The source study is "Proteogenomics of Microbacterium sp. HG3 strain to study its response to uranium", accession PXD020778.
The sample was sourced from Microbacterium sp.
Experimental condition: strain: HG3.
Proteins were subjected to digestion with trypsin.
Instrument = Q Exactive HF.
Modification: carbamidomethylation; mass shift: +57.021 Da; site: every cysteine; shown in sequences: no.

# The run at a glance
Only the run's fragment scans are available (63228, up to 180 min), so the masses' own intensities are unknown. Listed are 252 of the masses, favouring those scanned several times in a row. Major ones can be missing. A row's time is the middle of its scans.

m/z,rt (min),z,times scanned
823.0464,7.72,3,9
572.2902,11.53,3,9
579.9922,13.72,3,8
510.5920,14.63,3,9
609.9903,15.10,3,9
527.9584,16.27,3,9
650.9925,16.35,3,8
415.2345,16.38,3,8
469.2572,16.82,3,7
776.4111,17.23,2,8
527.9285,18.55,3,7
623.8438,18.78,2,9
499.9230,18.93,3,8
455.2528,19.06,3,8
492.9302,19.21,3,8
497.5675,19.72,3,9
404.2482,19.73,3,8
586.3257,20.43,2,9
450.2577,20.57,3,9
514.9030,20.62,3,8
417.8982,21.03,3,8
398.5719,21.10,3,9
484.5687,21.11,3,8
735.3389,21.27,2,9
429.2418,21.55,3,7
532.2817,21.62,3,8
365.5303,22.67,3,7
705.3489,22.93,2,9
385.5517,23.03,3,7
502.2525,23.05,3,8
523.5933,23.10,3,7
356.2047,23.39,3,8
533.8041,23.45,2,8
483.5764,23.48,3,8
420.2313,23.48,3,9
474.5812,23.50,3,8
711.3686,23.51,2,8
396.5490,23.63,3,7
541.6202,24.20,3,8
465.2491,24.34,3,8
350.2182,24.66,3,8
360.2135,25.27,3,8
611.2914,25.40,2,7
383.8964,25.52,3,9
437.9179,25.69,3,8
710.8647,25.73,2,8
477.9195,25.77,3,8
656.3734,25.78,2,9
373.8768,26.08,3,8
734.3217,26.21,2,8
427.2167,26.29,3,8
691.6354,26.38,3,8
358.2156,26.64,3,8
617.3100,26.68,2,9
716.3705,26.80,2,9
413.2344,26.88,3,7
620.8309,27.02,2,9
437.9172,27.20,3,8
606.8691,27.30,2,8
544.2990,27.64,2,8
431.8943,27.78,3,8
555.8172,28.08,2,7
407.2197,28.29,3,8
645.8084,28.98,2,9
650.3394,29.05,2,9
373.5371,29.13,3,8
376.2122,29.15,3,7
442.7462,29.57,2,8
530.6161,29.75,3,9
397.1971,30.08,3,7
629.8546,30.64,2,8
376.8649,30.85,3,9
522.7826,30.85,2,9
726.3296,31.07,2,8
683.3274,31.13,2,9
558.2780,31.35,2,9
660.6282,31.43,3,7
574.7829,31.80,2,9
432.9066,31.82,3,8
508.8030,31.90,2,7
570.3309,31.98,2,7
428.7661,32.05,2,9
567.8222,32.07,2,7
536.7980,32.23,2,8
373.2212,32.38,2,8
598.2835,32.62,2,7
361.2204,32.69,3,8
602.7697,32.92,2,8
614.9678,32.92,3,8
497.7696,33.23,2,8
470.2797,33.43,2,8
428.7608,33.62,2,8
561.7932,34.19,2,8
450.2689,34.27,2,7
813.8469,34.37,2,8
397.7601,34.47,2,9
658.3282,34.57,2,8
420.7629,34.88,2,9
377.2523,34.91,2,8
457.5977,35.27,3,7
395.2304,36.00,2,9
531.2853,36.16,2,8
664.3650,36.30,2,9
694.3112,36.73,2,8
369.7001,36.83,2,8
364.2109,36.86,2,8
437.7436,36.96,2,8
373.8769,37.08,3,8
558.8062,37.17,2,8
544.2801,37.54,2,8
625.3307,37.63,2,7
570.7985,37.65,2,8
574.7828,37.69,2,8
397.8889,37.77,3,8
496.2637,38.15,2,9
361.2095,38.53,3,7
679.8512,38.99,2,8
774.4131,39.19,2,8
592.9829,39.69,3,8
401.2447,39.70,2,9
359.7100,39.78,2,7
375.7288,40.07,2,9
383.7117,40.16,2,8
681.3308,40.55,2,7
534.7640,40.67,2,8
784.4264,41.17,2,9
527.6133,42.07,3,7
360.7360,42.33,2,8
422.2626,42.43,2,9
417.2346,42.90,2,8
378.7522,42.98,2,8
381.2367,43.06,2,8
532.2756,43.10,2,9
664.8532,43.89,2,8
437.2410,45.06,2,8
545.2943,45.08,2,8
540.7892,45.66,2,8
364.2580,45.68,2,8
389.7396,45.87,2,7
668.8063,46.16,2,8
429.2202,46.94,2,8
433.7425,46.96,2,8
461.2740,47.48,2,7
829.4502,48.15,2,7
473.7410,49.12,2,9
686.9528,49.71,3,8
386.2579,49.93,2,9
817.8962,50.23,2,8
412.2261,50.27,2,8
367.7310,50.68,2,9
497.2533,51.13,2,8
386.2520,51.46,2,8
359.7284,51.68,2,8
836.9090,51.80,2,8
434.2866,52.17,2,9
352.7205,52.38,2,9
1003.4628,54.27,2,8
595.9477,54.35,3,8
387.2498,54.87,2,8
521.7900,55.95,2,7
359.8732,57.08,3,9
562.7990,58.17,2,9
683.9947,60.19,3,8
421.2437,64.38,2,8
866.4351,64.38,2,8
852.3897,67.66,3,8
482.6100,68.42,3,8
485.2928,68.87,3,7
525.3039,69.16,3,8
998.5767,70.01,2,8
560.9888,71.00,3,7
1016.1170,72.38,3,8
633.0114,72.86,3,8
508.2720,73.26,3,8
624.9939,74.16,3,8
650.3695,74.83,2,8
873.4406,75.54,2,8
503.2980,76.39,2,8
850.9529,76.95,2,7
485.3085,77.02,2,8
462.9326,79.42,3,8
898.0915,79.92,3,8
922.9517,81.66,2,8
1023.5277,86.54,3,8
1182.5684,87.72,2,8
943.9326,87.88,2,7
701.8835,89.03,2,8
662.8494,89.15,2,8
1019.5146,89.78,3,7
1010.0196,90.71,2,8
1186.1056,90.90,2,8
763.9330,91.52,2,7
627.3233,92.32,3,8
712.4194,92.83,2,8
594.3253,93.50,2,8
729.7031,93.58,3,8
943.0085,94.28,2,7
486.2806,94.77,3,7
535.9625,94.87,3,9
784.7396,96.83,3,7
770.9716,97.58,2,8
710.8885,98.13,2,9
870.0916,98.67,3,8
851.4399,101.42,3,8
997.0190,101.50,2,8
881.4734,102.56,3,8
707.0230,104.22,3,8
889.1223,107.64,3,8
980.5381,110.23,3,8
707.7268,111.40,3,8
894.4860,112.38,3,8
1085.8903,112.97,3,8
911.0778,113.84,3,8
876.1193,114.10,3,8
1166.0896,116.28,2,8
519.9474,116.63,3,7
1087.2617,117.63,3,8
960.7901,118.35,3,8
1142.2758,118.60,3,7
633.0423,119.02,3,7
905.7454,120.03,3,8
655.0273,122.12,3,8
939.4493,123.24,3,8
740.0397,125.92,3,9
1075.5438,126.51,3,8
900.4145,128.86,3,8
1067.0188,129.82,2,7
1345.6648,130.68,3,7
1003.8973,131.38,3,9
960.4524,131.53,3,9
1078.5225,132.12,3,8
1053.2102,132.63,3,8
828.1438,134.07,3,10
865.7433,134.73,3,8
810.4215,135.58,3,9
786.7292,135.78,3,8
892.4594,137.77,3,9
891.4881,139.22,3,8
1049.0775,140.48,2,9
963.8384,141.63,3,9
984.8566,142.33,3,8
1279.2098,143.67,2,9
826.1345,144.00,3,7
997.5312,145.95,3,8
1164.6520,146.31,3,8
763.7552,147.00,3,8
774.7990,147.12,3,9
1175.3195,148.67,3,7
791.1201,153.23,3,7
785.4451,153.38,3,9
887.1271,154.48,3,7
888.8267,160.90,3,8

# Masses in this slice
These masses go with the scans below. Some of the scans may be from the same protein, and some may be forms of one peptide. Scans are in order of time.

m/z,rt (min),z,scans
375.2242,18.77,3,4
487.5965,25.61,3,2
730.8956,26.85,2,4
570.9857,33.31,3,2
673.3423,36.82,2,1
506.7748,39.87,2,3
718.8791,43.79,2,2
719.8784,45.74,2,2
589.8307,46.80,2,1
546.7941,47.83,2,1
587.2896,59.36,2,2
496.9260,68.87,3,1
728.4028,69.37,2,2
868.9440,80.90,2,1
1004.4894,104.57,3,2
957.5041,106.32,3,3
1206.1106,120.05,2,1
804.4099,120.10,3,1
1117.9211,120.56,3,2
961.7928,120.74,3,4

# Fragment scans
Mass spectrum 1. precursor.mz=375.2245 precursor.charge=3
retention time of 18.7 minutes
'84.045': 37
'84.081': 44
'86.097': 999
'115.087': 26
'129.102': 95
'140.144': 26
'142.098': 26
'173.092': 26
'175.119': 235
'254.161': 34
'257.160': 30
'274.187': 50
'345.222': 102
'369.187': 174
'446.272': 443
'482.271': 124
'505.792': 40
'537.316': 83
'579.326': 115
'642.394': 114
Candidate: IPRDPVTAVR
ID confidence: very strong
Alternatives: none found
Fragment assignments:
  175.12 y1
  274.19 y2
  345.22 y3
  446.27 y4
  642.39 y6
  505.79 y9++
  482.27 b4
  579.33 b5
  257.16 y2-NH3
  173.09 int TA
  254.16 int PR
  369.19 int PRD
  86.10 immonium L/I

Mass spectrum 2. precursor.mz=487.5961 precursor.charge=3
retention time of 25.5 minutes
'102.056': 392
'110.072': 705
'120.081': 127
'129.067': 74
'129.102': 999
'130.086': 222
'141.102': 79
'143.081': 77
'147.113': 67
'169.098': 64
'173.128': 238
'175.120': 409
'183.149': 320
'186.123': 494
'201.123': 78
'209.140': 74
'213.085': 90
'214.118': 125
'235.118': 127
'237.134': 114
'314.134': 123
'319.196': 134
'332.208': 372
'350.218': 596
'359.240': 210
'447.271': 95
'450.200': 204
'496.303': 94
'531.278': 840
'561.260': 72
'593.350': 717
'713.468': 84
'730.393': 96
Candidate: HVIPPGESLPDTAK
ID confidence: very strong
Alternatives: none found
Fragment assignments:
  147.11 y1
  319.20 y3
  531.28 y5
  237.13 b2
  350.22 b3
  447.27 b4
  730.39 b7
  129.10 y1-H2O
  130.09 y1-NH3
  201.12 y2-NH3
  332.21 b3-H2O
  209.14 a2
  314.13 int PDT
  102.06 immonium E
  110.07 immonium H

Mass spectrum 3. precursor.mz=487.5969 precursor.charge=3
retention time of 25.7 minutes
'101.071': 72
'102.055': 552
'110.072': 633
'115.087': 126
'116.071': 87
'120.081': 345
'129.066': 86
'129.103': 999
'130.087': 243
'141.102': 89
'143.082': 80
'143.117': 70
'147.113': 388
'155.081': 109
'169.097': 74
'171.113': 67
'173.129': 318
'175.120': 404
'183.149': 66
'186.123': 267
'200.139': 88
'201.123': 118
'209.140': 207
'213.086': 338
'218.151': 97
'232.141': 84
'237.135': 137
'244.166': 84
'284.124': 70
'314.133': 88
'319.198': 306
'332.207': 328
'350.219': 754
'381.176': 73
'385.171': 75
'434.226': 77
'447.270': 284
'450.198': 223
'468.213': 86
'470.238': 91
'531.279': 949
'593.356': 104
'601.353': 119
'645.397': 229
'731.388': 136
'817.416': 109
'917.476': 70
The same precursor as scan 2 and at about the same time. Recurring here: scan 2's b2, b3, b4, y1, y3 and y5.
Candidate: HVIPPGESLPDTAK
ID confidence: very strong
Alternatives: none found
Fragment assignments:
  147.11 y1
  218.15 y2
  319.20 y3
  434.23 y4
  531.28 y5
  731.39 y7
  237.14 b2
  350.22 b3
  447.27 b4
  817.42 b8
  129.10 y1-H2O
  130.09 y1-NH3
  200.14 y2-H2O
  201.12 y2-NH3
  332.21 b3-H2O
  209.14 a2
  155.08 int PG
  213.09 int PD
  284.12 int PGE
  314.13 int PDT
  381.18 int PPGE
  385.17 int PDTA
  468.21 int PPGES
  102.06 immonium E
  110.07 immonium H

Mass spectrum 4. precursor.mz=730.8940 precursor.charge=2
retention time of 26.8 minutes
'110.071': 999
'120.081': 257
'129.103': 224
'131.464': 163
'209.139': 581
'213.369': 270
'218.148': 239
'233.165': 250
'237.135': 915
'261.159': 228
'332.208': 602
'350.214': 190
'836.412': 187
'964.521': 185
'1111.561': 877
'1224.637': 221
Same neutral mass as scan 3, in a different charge state. The peaks in common include scan 3's b2, b3 and y2.
Candidate: HVIPPGESLPDTAK
ID confidence: weak
Alternatives: none found
Fragment assignments:
  218.15 y2
  1111.56 y11
  1224.64 y12
  237.14 b2
  350.21 b3
  129.10 y1-H2O
  332.21 b3-H2O
  209.14 a2
  110.07 immonium H

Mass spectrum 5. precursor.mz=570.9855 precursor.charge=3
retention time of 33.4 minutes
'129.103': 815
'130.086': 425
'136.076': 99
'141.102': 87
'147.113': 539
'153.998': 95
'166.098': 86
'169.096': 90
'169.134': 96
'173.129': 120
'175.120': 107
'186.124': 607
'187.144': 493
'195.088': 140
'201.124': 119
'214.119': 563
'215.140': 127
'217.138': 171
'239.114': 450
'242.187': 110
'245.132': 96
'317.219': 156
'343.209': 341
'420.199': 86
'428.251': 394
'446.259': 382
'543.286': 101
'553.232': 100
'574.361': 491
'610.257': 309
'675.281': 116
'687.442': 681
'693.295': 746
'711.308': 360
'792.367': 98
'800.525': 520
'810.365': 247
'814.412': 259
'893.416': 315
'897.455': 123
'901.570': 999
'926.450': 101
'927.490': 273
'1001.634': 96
Candidate: HTAQDGTVTILKEGLK
ID confidence: very strong
Alternatives: none found
Fragment assignments:
  147.11 y1
  317.22 y3
  446.26 y4
  574.36 y5
  687.44 y6
  800.53 y7
  901.57 y8
  239.11 b2
  553.23 b5
  610.26 b6
  711.31 b7
  810.37 b8
  129.10 y1-H2O
  130.09 y1-NH3
  242.19 y2-H2O
  428.25 y4-H2O
  420.20 b4-H2O
  693.30 b7-H2O
  792.37 b8-H2O
  893.42 b9-H2O
  173.13 int TV-CO
  187.14 int TI-CO
  201.12 int TV
  215.14 int TI

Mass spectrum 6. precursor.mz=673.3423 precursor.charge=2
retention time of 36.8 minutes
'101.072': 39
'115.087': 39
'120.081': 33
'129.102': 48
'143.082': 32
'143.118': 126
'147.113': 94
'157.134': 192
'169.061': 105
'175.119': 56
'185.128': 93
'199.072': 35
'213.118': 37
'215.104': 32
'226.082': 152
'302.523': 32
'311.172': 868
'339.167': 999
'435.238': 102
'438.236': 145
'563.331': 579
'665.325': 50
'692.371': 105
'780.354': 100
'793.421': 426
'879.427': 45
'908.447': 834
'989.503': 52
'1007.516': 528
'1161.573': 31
Candidate: AN(-nh3)GIVDTEPYRK
ID confidence: moderate
Alternatives: none found
Fragment assignments:
  147.11 y1
  563.33 y4
  692.37 y5
  793.42 y6
  908.45 y7
  1007.52 y8
  169.06 b2
  226.08 b3
  339.17 b4
  438.24 b5
  129.10 y1-H2O
  989.50 y8-H2O
  311.17 a4
  215.10 int VD

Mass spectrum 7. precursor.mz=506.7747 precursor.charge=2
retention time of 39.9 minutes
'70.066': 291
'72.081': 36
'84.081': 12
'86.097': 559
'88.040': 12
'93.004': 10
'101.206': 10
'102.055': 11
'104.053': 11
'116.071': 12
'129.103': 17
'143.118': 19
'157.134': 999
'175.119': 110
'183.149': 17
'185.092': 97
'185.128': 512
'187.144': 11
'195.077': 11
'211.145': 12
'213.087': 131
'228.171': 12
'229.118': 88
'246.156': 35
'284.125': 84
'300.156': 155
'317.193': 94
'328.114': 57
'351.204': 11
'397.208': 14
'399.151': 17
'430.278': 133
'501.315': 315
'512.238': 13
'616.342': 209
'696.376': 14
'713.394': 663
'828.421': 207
Candidate: ALDPDALAAR
ID confidence: very strong
Alternatives: none found
Fragment assignments:
  175.12 y1
  246.16 y2
  317.19 y3
  430.28 y4
  501.32 y5
  616.34 y6
  713.39 y7
  828.42 y8
  185.13 b2
  300.16 b3
  397.21 b4
  512.24 b5
  157.13 a2
  185.09 int DP-CO
  213.09 int DP
  229.12 int LD
  284.13 int PDA
  328.11 int DPD
  399.15 int DPDA
  70.07 immonium P
  86.10 immonium L/I
  88.04 immonium D

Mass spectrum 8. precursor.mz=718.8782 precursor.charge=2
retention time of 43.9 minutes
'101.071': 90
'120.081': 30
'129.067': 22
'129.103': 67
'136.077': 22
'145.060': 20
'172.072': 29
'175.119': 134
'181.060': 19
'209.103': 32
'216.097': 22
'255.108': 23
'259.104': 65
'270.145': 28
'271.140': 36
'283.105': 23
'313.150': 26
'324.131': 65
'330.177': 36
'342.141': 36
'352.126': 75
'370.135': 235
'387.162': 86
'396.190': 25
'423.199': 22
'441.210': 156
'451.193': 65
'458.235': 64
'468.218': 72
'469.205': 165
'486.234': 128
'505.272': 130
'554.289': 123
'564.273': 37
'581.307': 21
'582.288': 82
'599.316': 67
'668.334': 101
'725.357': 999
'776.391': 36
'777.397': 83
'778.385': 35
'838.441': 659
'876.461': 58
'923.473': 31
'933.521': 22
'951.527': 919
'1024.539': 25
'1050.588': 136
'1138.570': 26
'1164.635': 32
Candidate: AGSGNVLIGYGTTAR
ID confidence: very strong
Alternatives: none found
Fragment assignments:
  175.12 y1
  505.27 y5
  668.33 y6
  725.36 y7
  838.44 y8
  951.53 y9
  1050.59 y10
  1164.64 y11
  129.07 b2
  216.10 b3
  387.16 b5
  486.23 b6
  599.32 b7
  330.18 y3-NH3
  933.52 y9-H2O
  255.11 b4-H2O
  370.14 b5-NH3
  468.22 b6-H2O
  469.21 b6-NH3
  581.31 b7-H2O
  582.29 b7-NH3
  101.07 a2
  458.24 a6
  145.06 int GS
  172.07 int GN
  259.10 int SGN
  271.14 int GNV
  136.08 immonium Y

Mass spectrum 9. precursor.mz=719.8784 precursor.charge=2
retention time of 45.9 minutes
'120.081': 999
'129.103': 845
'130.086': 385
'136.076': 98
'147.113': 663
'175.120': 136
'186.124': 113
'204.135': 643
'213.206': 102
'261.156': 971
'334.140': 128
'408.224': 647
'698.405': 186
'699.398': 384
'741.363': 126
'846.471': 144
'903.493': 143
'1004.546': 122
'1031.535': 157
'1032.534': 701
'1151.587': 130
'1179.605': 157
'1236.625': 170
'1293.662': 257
Candidate: RSQNLVFGEFGGK
ID confidence: strong
Alternatives: none found
Fragment assignments:
  147.11 y1
  204.14 y2
  261.16 y3
  408.22 y4
  741.36 y7
  698.41 b6
  1031.54 b9
  129.10 y1-H2O
  130.09 y1-NH3
  186.12 y2-H2O
  334.14 int FGE
  120.08 immonium F

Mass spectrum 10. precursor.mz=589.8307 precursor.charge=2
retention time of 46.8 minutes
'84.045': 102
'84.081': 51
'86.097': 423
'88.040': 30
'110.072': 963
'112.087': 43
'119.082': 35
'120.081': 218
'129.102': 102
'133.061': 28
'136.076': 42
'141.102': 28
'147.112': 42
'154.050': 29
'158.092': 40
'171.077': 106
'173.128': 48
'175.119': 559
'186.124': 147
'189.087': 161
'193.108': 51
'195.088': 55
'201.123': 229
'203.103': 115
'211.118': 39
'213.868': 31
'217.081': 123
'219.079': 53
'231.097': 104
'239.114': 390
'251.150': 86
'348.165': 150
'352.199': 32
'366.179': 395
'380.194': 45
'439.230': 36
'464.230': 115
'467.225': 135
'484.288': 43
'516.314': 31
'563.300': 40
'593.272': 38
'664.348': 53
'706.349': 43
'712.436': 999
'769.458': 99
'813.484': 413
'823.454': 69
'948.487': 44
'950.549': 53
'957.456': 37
Candidate: DIHTPVLLDR
ID confidence: very strong
Alternatives: none found
Fragment assignments:
  175.12 y1
  516.31 y4
  712.44 y6
  813.48 y7
  950.55 y8
  366.18 b3
  467.23 b4
  158.09 y1-NH3
  348.17 b3-H2O
  88.04 a1
  201.12 a2
  439.23 a4
  211.12 int HT-CO
  239.11 int HT
  251.15 int IH
  352.20 int IHT
  86.10 immonium L/I
  110.07 immonium H
  112.09 immonium R-NH3

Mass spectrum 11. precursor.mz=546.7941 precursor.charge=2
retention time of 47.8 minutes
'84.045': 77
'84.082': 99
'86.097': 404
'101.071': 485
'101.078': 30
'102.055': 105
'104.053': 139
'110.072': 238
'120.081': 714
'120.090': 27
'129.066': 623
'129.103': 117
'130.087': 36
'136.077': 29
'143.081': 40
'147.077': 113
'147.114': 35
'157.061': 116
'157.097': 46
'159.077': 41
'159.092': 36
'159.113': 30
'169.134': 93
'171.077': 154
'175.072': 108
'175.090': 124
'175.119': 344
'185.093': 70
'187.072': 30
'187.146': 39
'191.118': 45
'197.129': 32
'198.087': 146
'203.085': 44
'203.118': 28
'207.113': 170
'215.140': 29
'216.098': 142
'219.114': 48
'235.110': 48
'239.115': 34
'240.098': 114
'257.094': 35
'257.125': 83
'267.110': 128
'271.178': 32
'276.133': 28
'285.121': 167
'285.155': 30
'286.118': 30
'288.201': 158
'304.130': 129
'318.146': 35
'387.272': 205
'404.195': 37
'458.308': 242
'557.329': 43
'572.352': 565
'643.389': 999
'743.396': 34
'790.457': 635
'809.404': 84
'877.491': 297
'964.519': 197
Candidate: GASSFANAVLR
ID confidence: very strong
Alternatives: none found
Fragment assignments:
  175.12 y1
  288.20 y2
  387.27 y3
  458.31 y4
  572.35 y5
  643.39 y6
  790.46 y7
  877.49 y8
  964.52 y9
  129.07 b2
  216.10 b3
  271.18 y2-NH3
  198.09 b3-H2O
  285.12 b4-H2O
  101.07 a2
  147.08 int SS-CO
  157.06 int SS-H2O
  159.08 int AS
  175.07 int SS
  191.12 int FA-CO
  207.11 int SF-CO
  219.11 int FA
  235.11 int SF
  257.13 int ANA
  285.16 int NAV
  404.20 int FANA
  86.10 immonium L/I
  120.08 immonium F

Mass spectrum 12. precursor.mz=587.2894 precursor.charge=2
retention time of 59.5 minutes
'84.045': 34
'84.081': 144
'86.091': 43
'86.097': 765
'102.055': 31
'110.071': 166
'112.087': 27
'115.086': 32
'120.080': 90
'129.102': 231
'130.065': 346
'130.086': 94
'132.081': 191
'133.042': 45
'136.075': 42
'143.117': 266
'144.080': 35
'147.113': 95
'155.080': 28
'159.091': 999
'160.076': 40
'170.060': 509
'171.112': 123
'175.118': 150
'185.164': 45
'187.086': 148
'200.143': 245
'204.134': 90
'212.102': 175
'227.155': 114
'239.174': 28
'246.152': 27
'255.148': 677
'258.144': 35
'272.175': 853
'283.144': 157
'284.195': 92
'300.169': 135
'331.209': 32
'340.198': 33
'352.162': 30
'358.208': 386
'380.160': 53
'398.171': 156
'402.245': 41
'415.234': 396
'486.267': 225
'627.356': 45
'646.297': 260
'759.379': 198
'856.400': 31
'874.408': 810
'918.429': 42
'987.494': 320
Candidate: WLDLCAGPGGK
ID confidence: very strong
Alternatives: none found
Fragment assignments:
  147.11 y1
  204.13 y2
  358.21 y4
  415.23 y5
  486.27 y6
  646.30 y7
  759.38 y8
  874.41 y9
  987.49 y10
  300.17 b2
  129.10 y1-H2O
  130.09 y1-NH3
  340.20 y4-H2O
  856.40 y9-H2O
  272.18 a2
  155.08 int GP
  212.10 int GPG
  84.08 immonium K-NH3
  86.10 immonium L/I
  133.04 immonium C(cam)
  159.09 immonium W

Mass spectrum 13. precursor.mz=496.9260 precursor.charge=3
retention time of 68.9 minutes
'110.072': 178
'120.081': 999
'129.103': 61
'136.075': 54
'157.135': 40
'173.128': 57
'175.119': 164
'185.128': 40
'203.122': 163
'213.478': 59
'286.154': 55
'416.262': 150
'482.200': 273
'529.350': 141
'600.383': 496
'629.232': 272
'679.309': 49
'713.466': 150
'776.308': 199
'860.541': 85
Candidate: HGTDAM(ox)FLALLQR
ID confidence: very strong
Alternatives: none found
Fragment assignments:
  175.12 y1
  416.26 y3
  529.35 y4
  600.38 y5
  713.47 y6
  860.54 y7
  482.20 b5
  629.23 b6
  776.31 b7
  286.15 y2-NH3
  157.14 int LA-CO
  185.13 int LA
  110.07 immonium H
  120.08 immonium F

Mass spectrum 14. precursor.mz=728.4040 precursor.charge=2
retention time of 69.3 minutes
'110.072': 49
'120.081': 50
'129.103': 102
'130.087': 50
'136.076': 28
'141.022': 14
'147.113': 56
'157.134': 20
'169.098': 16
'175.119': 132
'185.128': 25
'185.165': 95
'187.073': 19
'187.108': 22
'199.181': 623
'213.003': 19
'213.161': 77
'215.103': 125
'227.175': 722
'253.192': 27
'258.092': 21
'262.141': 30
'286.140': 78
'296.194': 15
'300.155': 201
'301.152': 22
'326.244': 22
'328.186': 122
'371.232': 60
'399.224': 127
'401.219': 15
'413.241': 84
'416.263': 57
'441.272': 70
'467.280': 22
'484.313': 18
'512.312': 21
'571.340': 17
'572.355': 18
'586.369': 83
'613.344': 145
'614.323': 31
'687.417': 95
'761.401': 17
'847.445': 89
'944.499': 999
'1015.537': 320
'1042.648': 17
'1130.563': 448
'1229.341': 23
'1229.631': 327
Candidate: ILVDAPCTGLGALR
ID confidence: strong
Alternatives: ILVDAPCTGIGALR, very weak
These differ only by I and L, which have the same mass.
Fragment assignments for the first candidate:
  175.12 y1
  416.26 y4
  586.37 y6
  687.42 y7
  847.45 y8
  944.50 y9
  1015.54 y10
  1130.56 y11
  1229.63 y12
  227.18 b2
  326.24 b3
  441.27 b4
  512.31 b5
  199.18 a2
  484.31 a5
  157.13 int AL-CO
  169.10 int AP
  185.13 int AL
  185.17 int LV-CO
  187.07 int DA
  187.11 int VD-CO
  213.16 int LV
  215.10 int VD
  258.09 int PC
  286.14 int VDA
  328.19 int LVD
  399.22 int LVDA

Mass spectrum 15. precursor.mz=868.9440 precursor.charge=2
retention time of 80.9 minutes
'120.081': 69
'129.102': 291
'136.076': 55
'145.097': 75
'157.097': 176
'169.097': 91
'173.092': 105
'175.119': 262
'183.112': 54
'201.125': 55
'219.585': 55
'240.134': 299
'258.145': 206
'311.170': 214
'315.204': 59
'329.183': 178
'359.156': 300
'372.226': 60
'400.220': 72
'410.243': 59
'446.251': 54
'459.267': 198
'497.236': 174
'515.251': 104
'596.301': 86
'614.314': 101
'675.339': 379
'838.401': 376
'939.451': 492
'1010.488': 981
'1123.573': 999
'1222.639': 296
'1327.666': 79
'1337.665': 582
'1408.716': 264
Candidate: GVTAADVIATYSEGNLR
ID confidence: very strong
Alternatives: none found
Fragment assignments:
  175.12 y1
  459.27 y4
  675.34 y6
  838.40 y7
  939.45 y8
  1010.49 y9
  1123.57 y10
  1222.64 y11
  1337.67 y12
  1408.72 y13
  157.10 b2
  258.15 b3
  329.18 b4
  400.22 b5
  515.25 b6
  614.31 b7
  240.13 b3-H2O
  311.17 b4-H2O
  497.24 b6-H2O
  596.30 b7-H2O
  129.10 a2
  372.23 a5
  145.10 int TA-CO
  173.09 int TA
  183.11 int VT-H2O
  201.13 int VT
  359.16 int TAAD
  136.08 immonium Y

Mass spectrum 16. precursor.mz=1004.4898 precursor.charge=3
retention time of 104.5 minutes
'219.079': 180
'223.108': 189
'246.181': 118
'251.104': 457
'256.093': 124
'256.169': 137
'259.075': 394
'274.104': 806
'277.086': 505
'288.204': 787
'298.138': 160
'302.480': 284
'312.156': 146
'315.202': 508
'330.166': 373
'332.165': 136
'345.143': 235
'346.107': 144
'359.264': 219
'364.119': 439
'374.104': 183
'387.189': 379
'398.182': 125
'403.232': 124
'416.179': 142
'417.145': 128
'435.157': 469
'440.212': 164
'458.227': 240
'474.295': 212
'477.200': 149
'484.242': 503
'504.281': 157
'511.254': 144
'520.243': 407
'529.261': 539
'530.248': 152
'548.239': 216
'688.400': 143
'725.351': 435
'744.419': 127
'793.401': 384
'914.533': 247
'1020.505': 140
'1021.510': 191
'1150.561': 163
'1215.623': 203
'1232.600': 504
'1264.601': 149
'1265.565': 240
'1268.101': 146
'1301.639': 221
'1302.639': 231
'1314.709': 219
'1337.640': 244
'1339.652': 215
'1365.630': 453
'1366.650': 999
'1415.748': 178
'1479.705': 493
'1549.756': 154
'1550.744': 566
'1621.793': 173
Candidate: LSEM(ox)APPSSIQDAWSSTLRDYADDLVK
ID confidence: weak
Alternatives: none found
Fragment assignments:
  246.18 y2
  359.26 y3
  474.30 y4
  1232.60 y22++
  330.17 b3
  477.20 b4
  548.24 b5
  312.16 b3-H2O
  484.24 b5-CH4SO
  520.24 a5

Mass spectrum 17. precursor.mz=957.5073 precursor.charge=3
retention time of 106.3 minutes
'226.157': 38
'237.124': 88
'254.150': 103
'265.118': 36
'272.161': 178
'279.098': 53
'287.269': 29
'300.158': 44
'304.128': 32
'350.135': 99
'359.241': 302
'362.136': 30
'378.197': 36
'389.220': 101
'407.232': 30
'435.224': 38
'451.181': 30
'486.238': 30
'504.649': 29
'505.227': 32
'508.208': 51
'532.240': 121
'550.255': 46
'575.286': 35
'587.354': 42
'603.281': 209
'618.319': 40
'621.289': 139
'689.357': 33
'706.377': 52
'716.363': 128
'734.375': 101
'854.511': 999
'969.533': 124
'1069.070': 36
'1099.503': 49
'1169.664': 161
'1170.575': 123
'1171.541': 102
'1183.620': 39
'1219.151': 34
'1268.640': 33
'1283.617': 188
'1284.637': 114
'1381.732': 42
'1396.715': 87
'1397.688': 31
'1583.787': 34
Candidate: LGTYDAIIAAAADRSPDSIDPAVLDALR
ID confidence: strong
Alternatives: none found
Fragment assignments:
  359.24 y3
  587.35 y5
  854.51 y8
  969.53 y9
  1169.66 y11
  1381.73 y13
  1069.07 y21++
  272.16 b3
  435.22 b4
  550.26 b5
  621.29 b6
  734.38 b7
  254.15 b3-H2O
  532.24 b5-H2O
  603.28 b6-H2O
  716.36 b7-H2O
  407.23 a4
  706.38 a7
  237.12 int TY-CO
  265.12 int TY
  279.10 int YD
  300.16 int DAI
  350.14 int YDA
  451.18 int TYDA

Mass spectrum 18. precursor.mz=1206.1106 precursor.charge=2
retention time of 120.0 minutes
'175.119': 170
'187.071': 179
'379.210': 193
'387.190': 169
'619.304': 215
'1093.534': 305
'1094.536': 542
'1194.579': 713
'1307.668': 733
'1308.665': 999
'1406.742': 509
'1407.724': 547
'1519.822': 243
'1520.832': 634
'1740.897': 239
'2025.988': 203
Candidate: DALSPTSGYLVLTGSVAEAAEGFR
ID confidence: strong
Alternatives: none found
Fragment assignments:
  175.12 y1
  379.21 y3
  1093.53 y11
  1194.58 y12
  1307.67 y13
  1406.74 y14
  1519.82 y15
  187.07 b2
  387.19 b4
  1308.67 y13 isotope

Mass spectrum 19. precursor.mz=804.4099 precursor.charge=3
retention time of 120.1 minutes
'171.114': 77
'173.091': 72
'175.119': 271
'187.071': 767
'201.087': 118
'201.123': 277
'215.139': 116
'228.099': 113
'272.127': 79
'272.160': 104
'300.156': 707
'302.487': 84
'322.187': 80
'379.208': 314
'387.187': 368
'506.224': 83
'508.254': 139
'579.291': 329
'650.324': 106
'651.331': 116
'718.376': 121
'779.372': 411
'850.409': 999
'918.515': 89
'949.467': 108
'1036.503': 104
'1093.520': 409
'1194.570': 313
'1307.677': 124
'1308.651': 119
The same neutral mass as scan 18, in a different charge state and at about the same time. Shared peaks include that scan's b2, b4, y1, y3, y11, y12 and y13.
Candidate: DALSPTSGYLVLTGSVAEAAEGFR
ID confidence: very strong
Alternatives: none found
Fragment assignments:
  175.12 y1
  322.19 y2
  379.21 y3
  508.25 y4
  579.29 y5
  650.32 y6
  779.37 y7
  850.41 y8
  949.47 y9
  1036.50 y10
  1093.52 y11
  1194.57 y12
  1307.68 y13
  187.07 b2
  300.16 b3
  387.19 b4
  272.16 a3
  171.11 int VA
  173.09 int AE-CO
  201.09 int AE
  201.12 int LS
  215.14 int LT
  506.22 int PTSGY

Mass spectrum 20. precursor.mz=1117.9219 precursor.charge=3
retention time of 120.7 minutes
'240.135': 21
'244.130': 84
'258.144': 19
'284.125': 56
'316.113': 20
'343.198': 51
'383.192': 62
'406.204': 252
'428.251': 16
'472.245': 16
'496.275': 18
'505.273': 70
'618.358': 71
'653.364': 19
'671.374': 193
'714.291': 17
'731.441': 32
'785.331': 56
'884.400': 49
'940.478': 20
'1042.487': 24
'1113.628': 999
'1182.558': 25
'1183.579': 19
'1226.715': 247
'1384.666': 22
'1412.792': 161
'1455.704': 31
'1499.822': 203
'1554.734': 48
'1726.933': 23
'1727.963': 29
Candidate: TAAVEKAPGDTVEDAVANLSWLPGEVILVGSSR
ID confidence: very strong
Alternatives: none found
Fragment assignments:
  406.20 y4
  505.27 y5
  618.36 y6
  731.44 y7
  1113.63 y11
  1226.72 y12
  1412.79 y13
  1499.82 y14
  244.13 b3
  343.20 b4
  472.25 b5
  671.37 b7
  940.48 b10
  1384.67 b14
  1455.70 b15
  653.36 b7-H2O
  240.14 int EK-H2O
  258.14 int EK
  284.13 int PGE
  316.11 int EDA
  383.19 int PGEV
  428.25 int AVEK
  496.28 int PGEVI

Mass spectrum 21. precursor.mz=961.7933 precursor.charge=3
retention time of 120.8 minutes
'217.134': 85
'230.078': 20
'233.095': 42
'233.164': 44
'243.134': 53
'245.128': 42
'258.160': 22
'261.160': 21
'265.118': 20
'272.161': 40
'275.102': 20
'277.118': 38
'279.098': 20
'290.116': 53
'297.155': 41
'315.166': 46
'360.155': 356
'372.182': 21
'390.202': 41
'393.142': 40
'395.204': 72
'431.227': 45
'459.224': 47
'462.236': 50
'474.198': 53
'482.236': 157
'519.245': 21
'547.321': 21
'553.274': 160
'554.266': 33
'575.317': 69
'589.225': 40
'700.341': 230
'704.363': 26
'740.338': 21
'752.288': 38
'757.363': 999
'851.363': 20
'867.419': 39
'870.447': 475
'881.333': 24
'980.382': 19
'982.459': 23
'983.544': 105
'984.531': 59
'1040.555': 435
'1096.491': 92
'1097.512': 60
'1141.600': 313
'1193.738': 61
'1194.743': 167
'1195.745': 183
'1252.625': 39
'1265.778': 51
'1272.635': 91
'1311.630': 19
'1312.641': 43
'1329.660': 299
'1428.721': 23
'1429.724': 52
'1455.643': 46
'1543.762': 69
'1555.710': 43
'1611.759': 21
Candidate: GKEFIEYDNPFDVGMTGLLGFASGYR
ID confidence: very strong
Alternatives: none found
Fragment assignments:
  395.20 y3
  482.24 y4
  553.27 y5
  700.34 y6
  757.36 y7
  870.45 y8
  1040.56 y10
  1141.60 y11
  1272.64 y12
  1329.66 y13
  1428.72 y14
  1543.76 y15
  315.17 b3
  462.24 b4
  575.32 b5
  704.36 b6
  867.42 b7
  982.46 b8
  1096.49 b9
  1455.64 b12
  740.34 y7-NH3
  1312.64 y13-NH3
  297.16 b3-H2O
  547.32 a5
  217.13 int PF-CO
  230.08 int DN
  233.10 int MT
  233.16 int FI-CO
  243.13 int IE
  245.13 int PF
  261.16 int FI
  272.16 int TGL
  277.12 int EF
  279.10 int YD
  290.12 int GMT
  360.16 int PFD
  390.20 int EFI
  393.14 int YDN
  459.22 int PFDV
  474.20 int DNPF
  519.25 int EFIE

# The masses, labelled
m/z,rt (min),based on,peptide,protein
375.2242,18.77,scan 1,IPRDPVTAVR,-
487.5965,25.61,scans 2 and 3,HVIPPGESLPDTAK,-
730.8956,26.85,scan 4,HVIPPGESLPDTAK (uncertain),-
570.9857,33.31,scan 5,HTAQDGTVTILKEGLK,-
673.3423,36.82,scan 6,AN(-nh3)GIVDTEPYRK (uncertain),"phosphoserine transaminase (A0AAD3ZZJ2), if the peptide is right"
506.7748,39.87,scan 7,ALDPDALAAR,-
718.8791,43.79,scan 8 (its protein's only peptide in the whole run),AGSGNVLIGYGTTAR,Dihydrolipoamide acetyltransferase component of pyruvate dehydrogenase complex (A0AAD3ZYM6) (rests on one peptide)
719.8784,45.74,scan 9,RSQNLVFGEFGGK,phosphoserine transaminase (A0AAD3ZZJ2)
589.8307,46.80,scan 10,DIHTPVLLDR,rsmH
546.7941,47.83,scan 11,GASSFANAVLR,Transcription antitermination factor NusB (A0AAJ6ARH7)
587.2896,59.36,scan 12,WLDLCAGPGGK,Transcription antitermination factor NusB (A0AAJ6ARH7)
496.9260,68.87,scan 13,HGTDAM(ox)FLALLQR,Transcription antitermination factor NusB (A0AAJ6ARH7)
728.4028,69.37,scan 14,ILVDAPCTGLGALR,Transcription antitermination factor NusB (A0AAJ6ARH7)
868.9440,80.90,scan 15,GVTAADVIATYSEGNLR,rsmH
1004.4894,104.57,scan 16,LSEM(ox)APPSSIQDAWSSTLRDYADDLVK (uncertain),-
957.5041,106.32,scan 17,LGTYDAIIAAAADRSPDSIDPAVLDALR,Transcription antitermination factor NusB (A0AAJ6ARH7)
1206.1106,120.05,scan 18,DALSPTSGYLVLTGSVAEAAEGFR,-
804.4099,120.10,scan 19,DALSPTSGYLVLTGSVAEAAEGFR,-
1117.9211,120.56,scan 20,TAAVEKAPGDTVEDAVANLSWLPGEVILVGSSR,-
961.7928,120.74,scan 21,GKEFIEYDNPFDVGMTGLLGFASGYR,-

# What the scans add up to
- Scans 10 and 15: 2 peptides of 16S rRNA (Cytosine(1402)-N(4))-methyltransferase RsmH (rsmH, A0ACD4BA88, Microbacterium maritypicum). These scans cover residues 5-14 and 132-148 of its 312 residues.
- Scans 11, 12, 13, 14 and 17: 5 peptides of Transcription antitermination factor NusB (PWF71_08155, A0AAJ6ARH7, Microbacterium maritypicum). These scans cover residues 91-118, 149-159, 291-301, 361-374 and 475-487 of its 499 residues.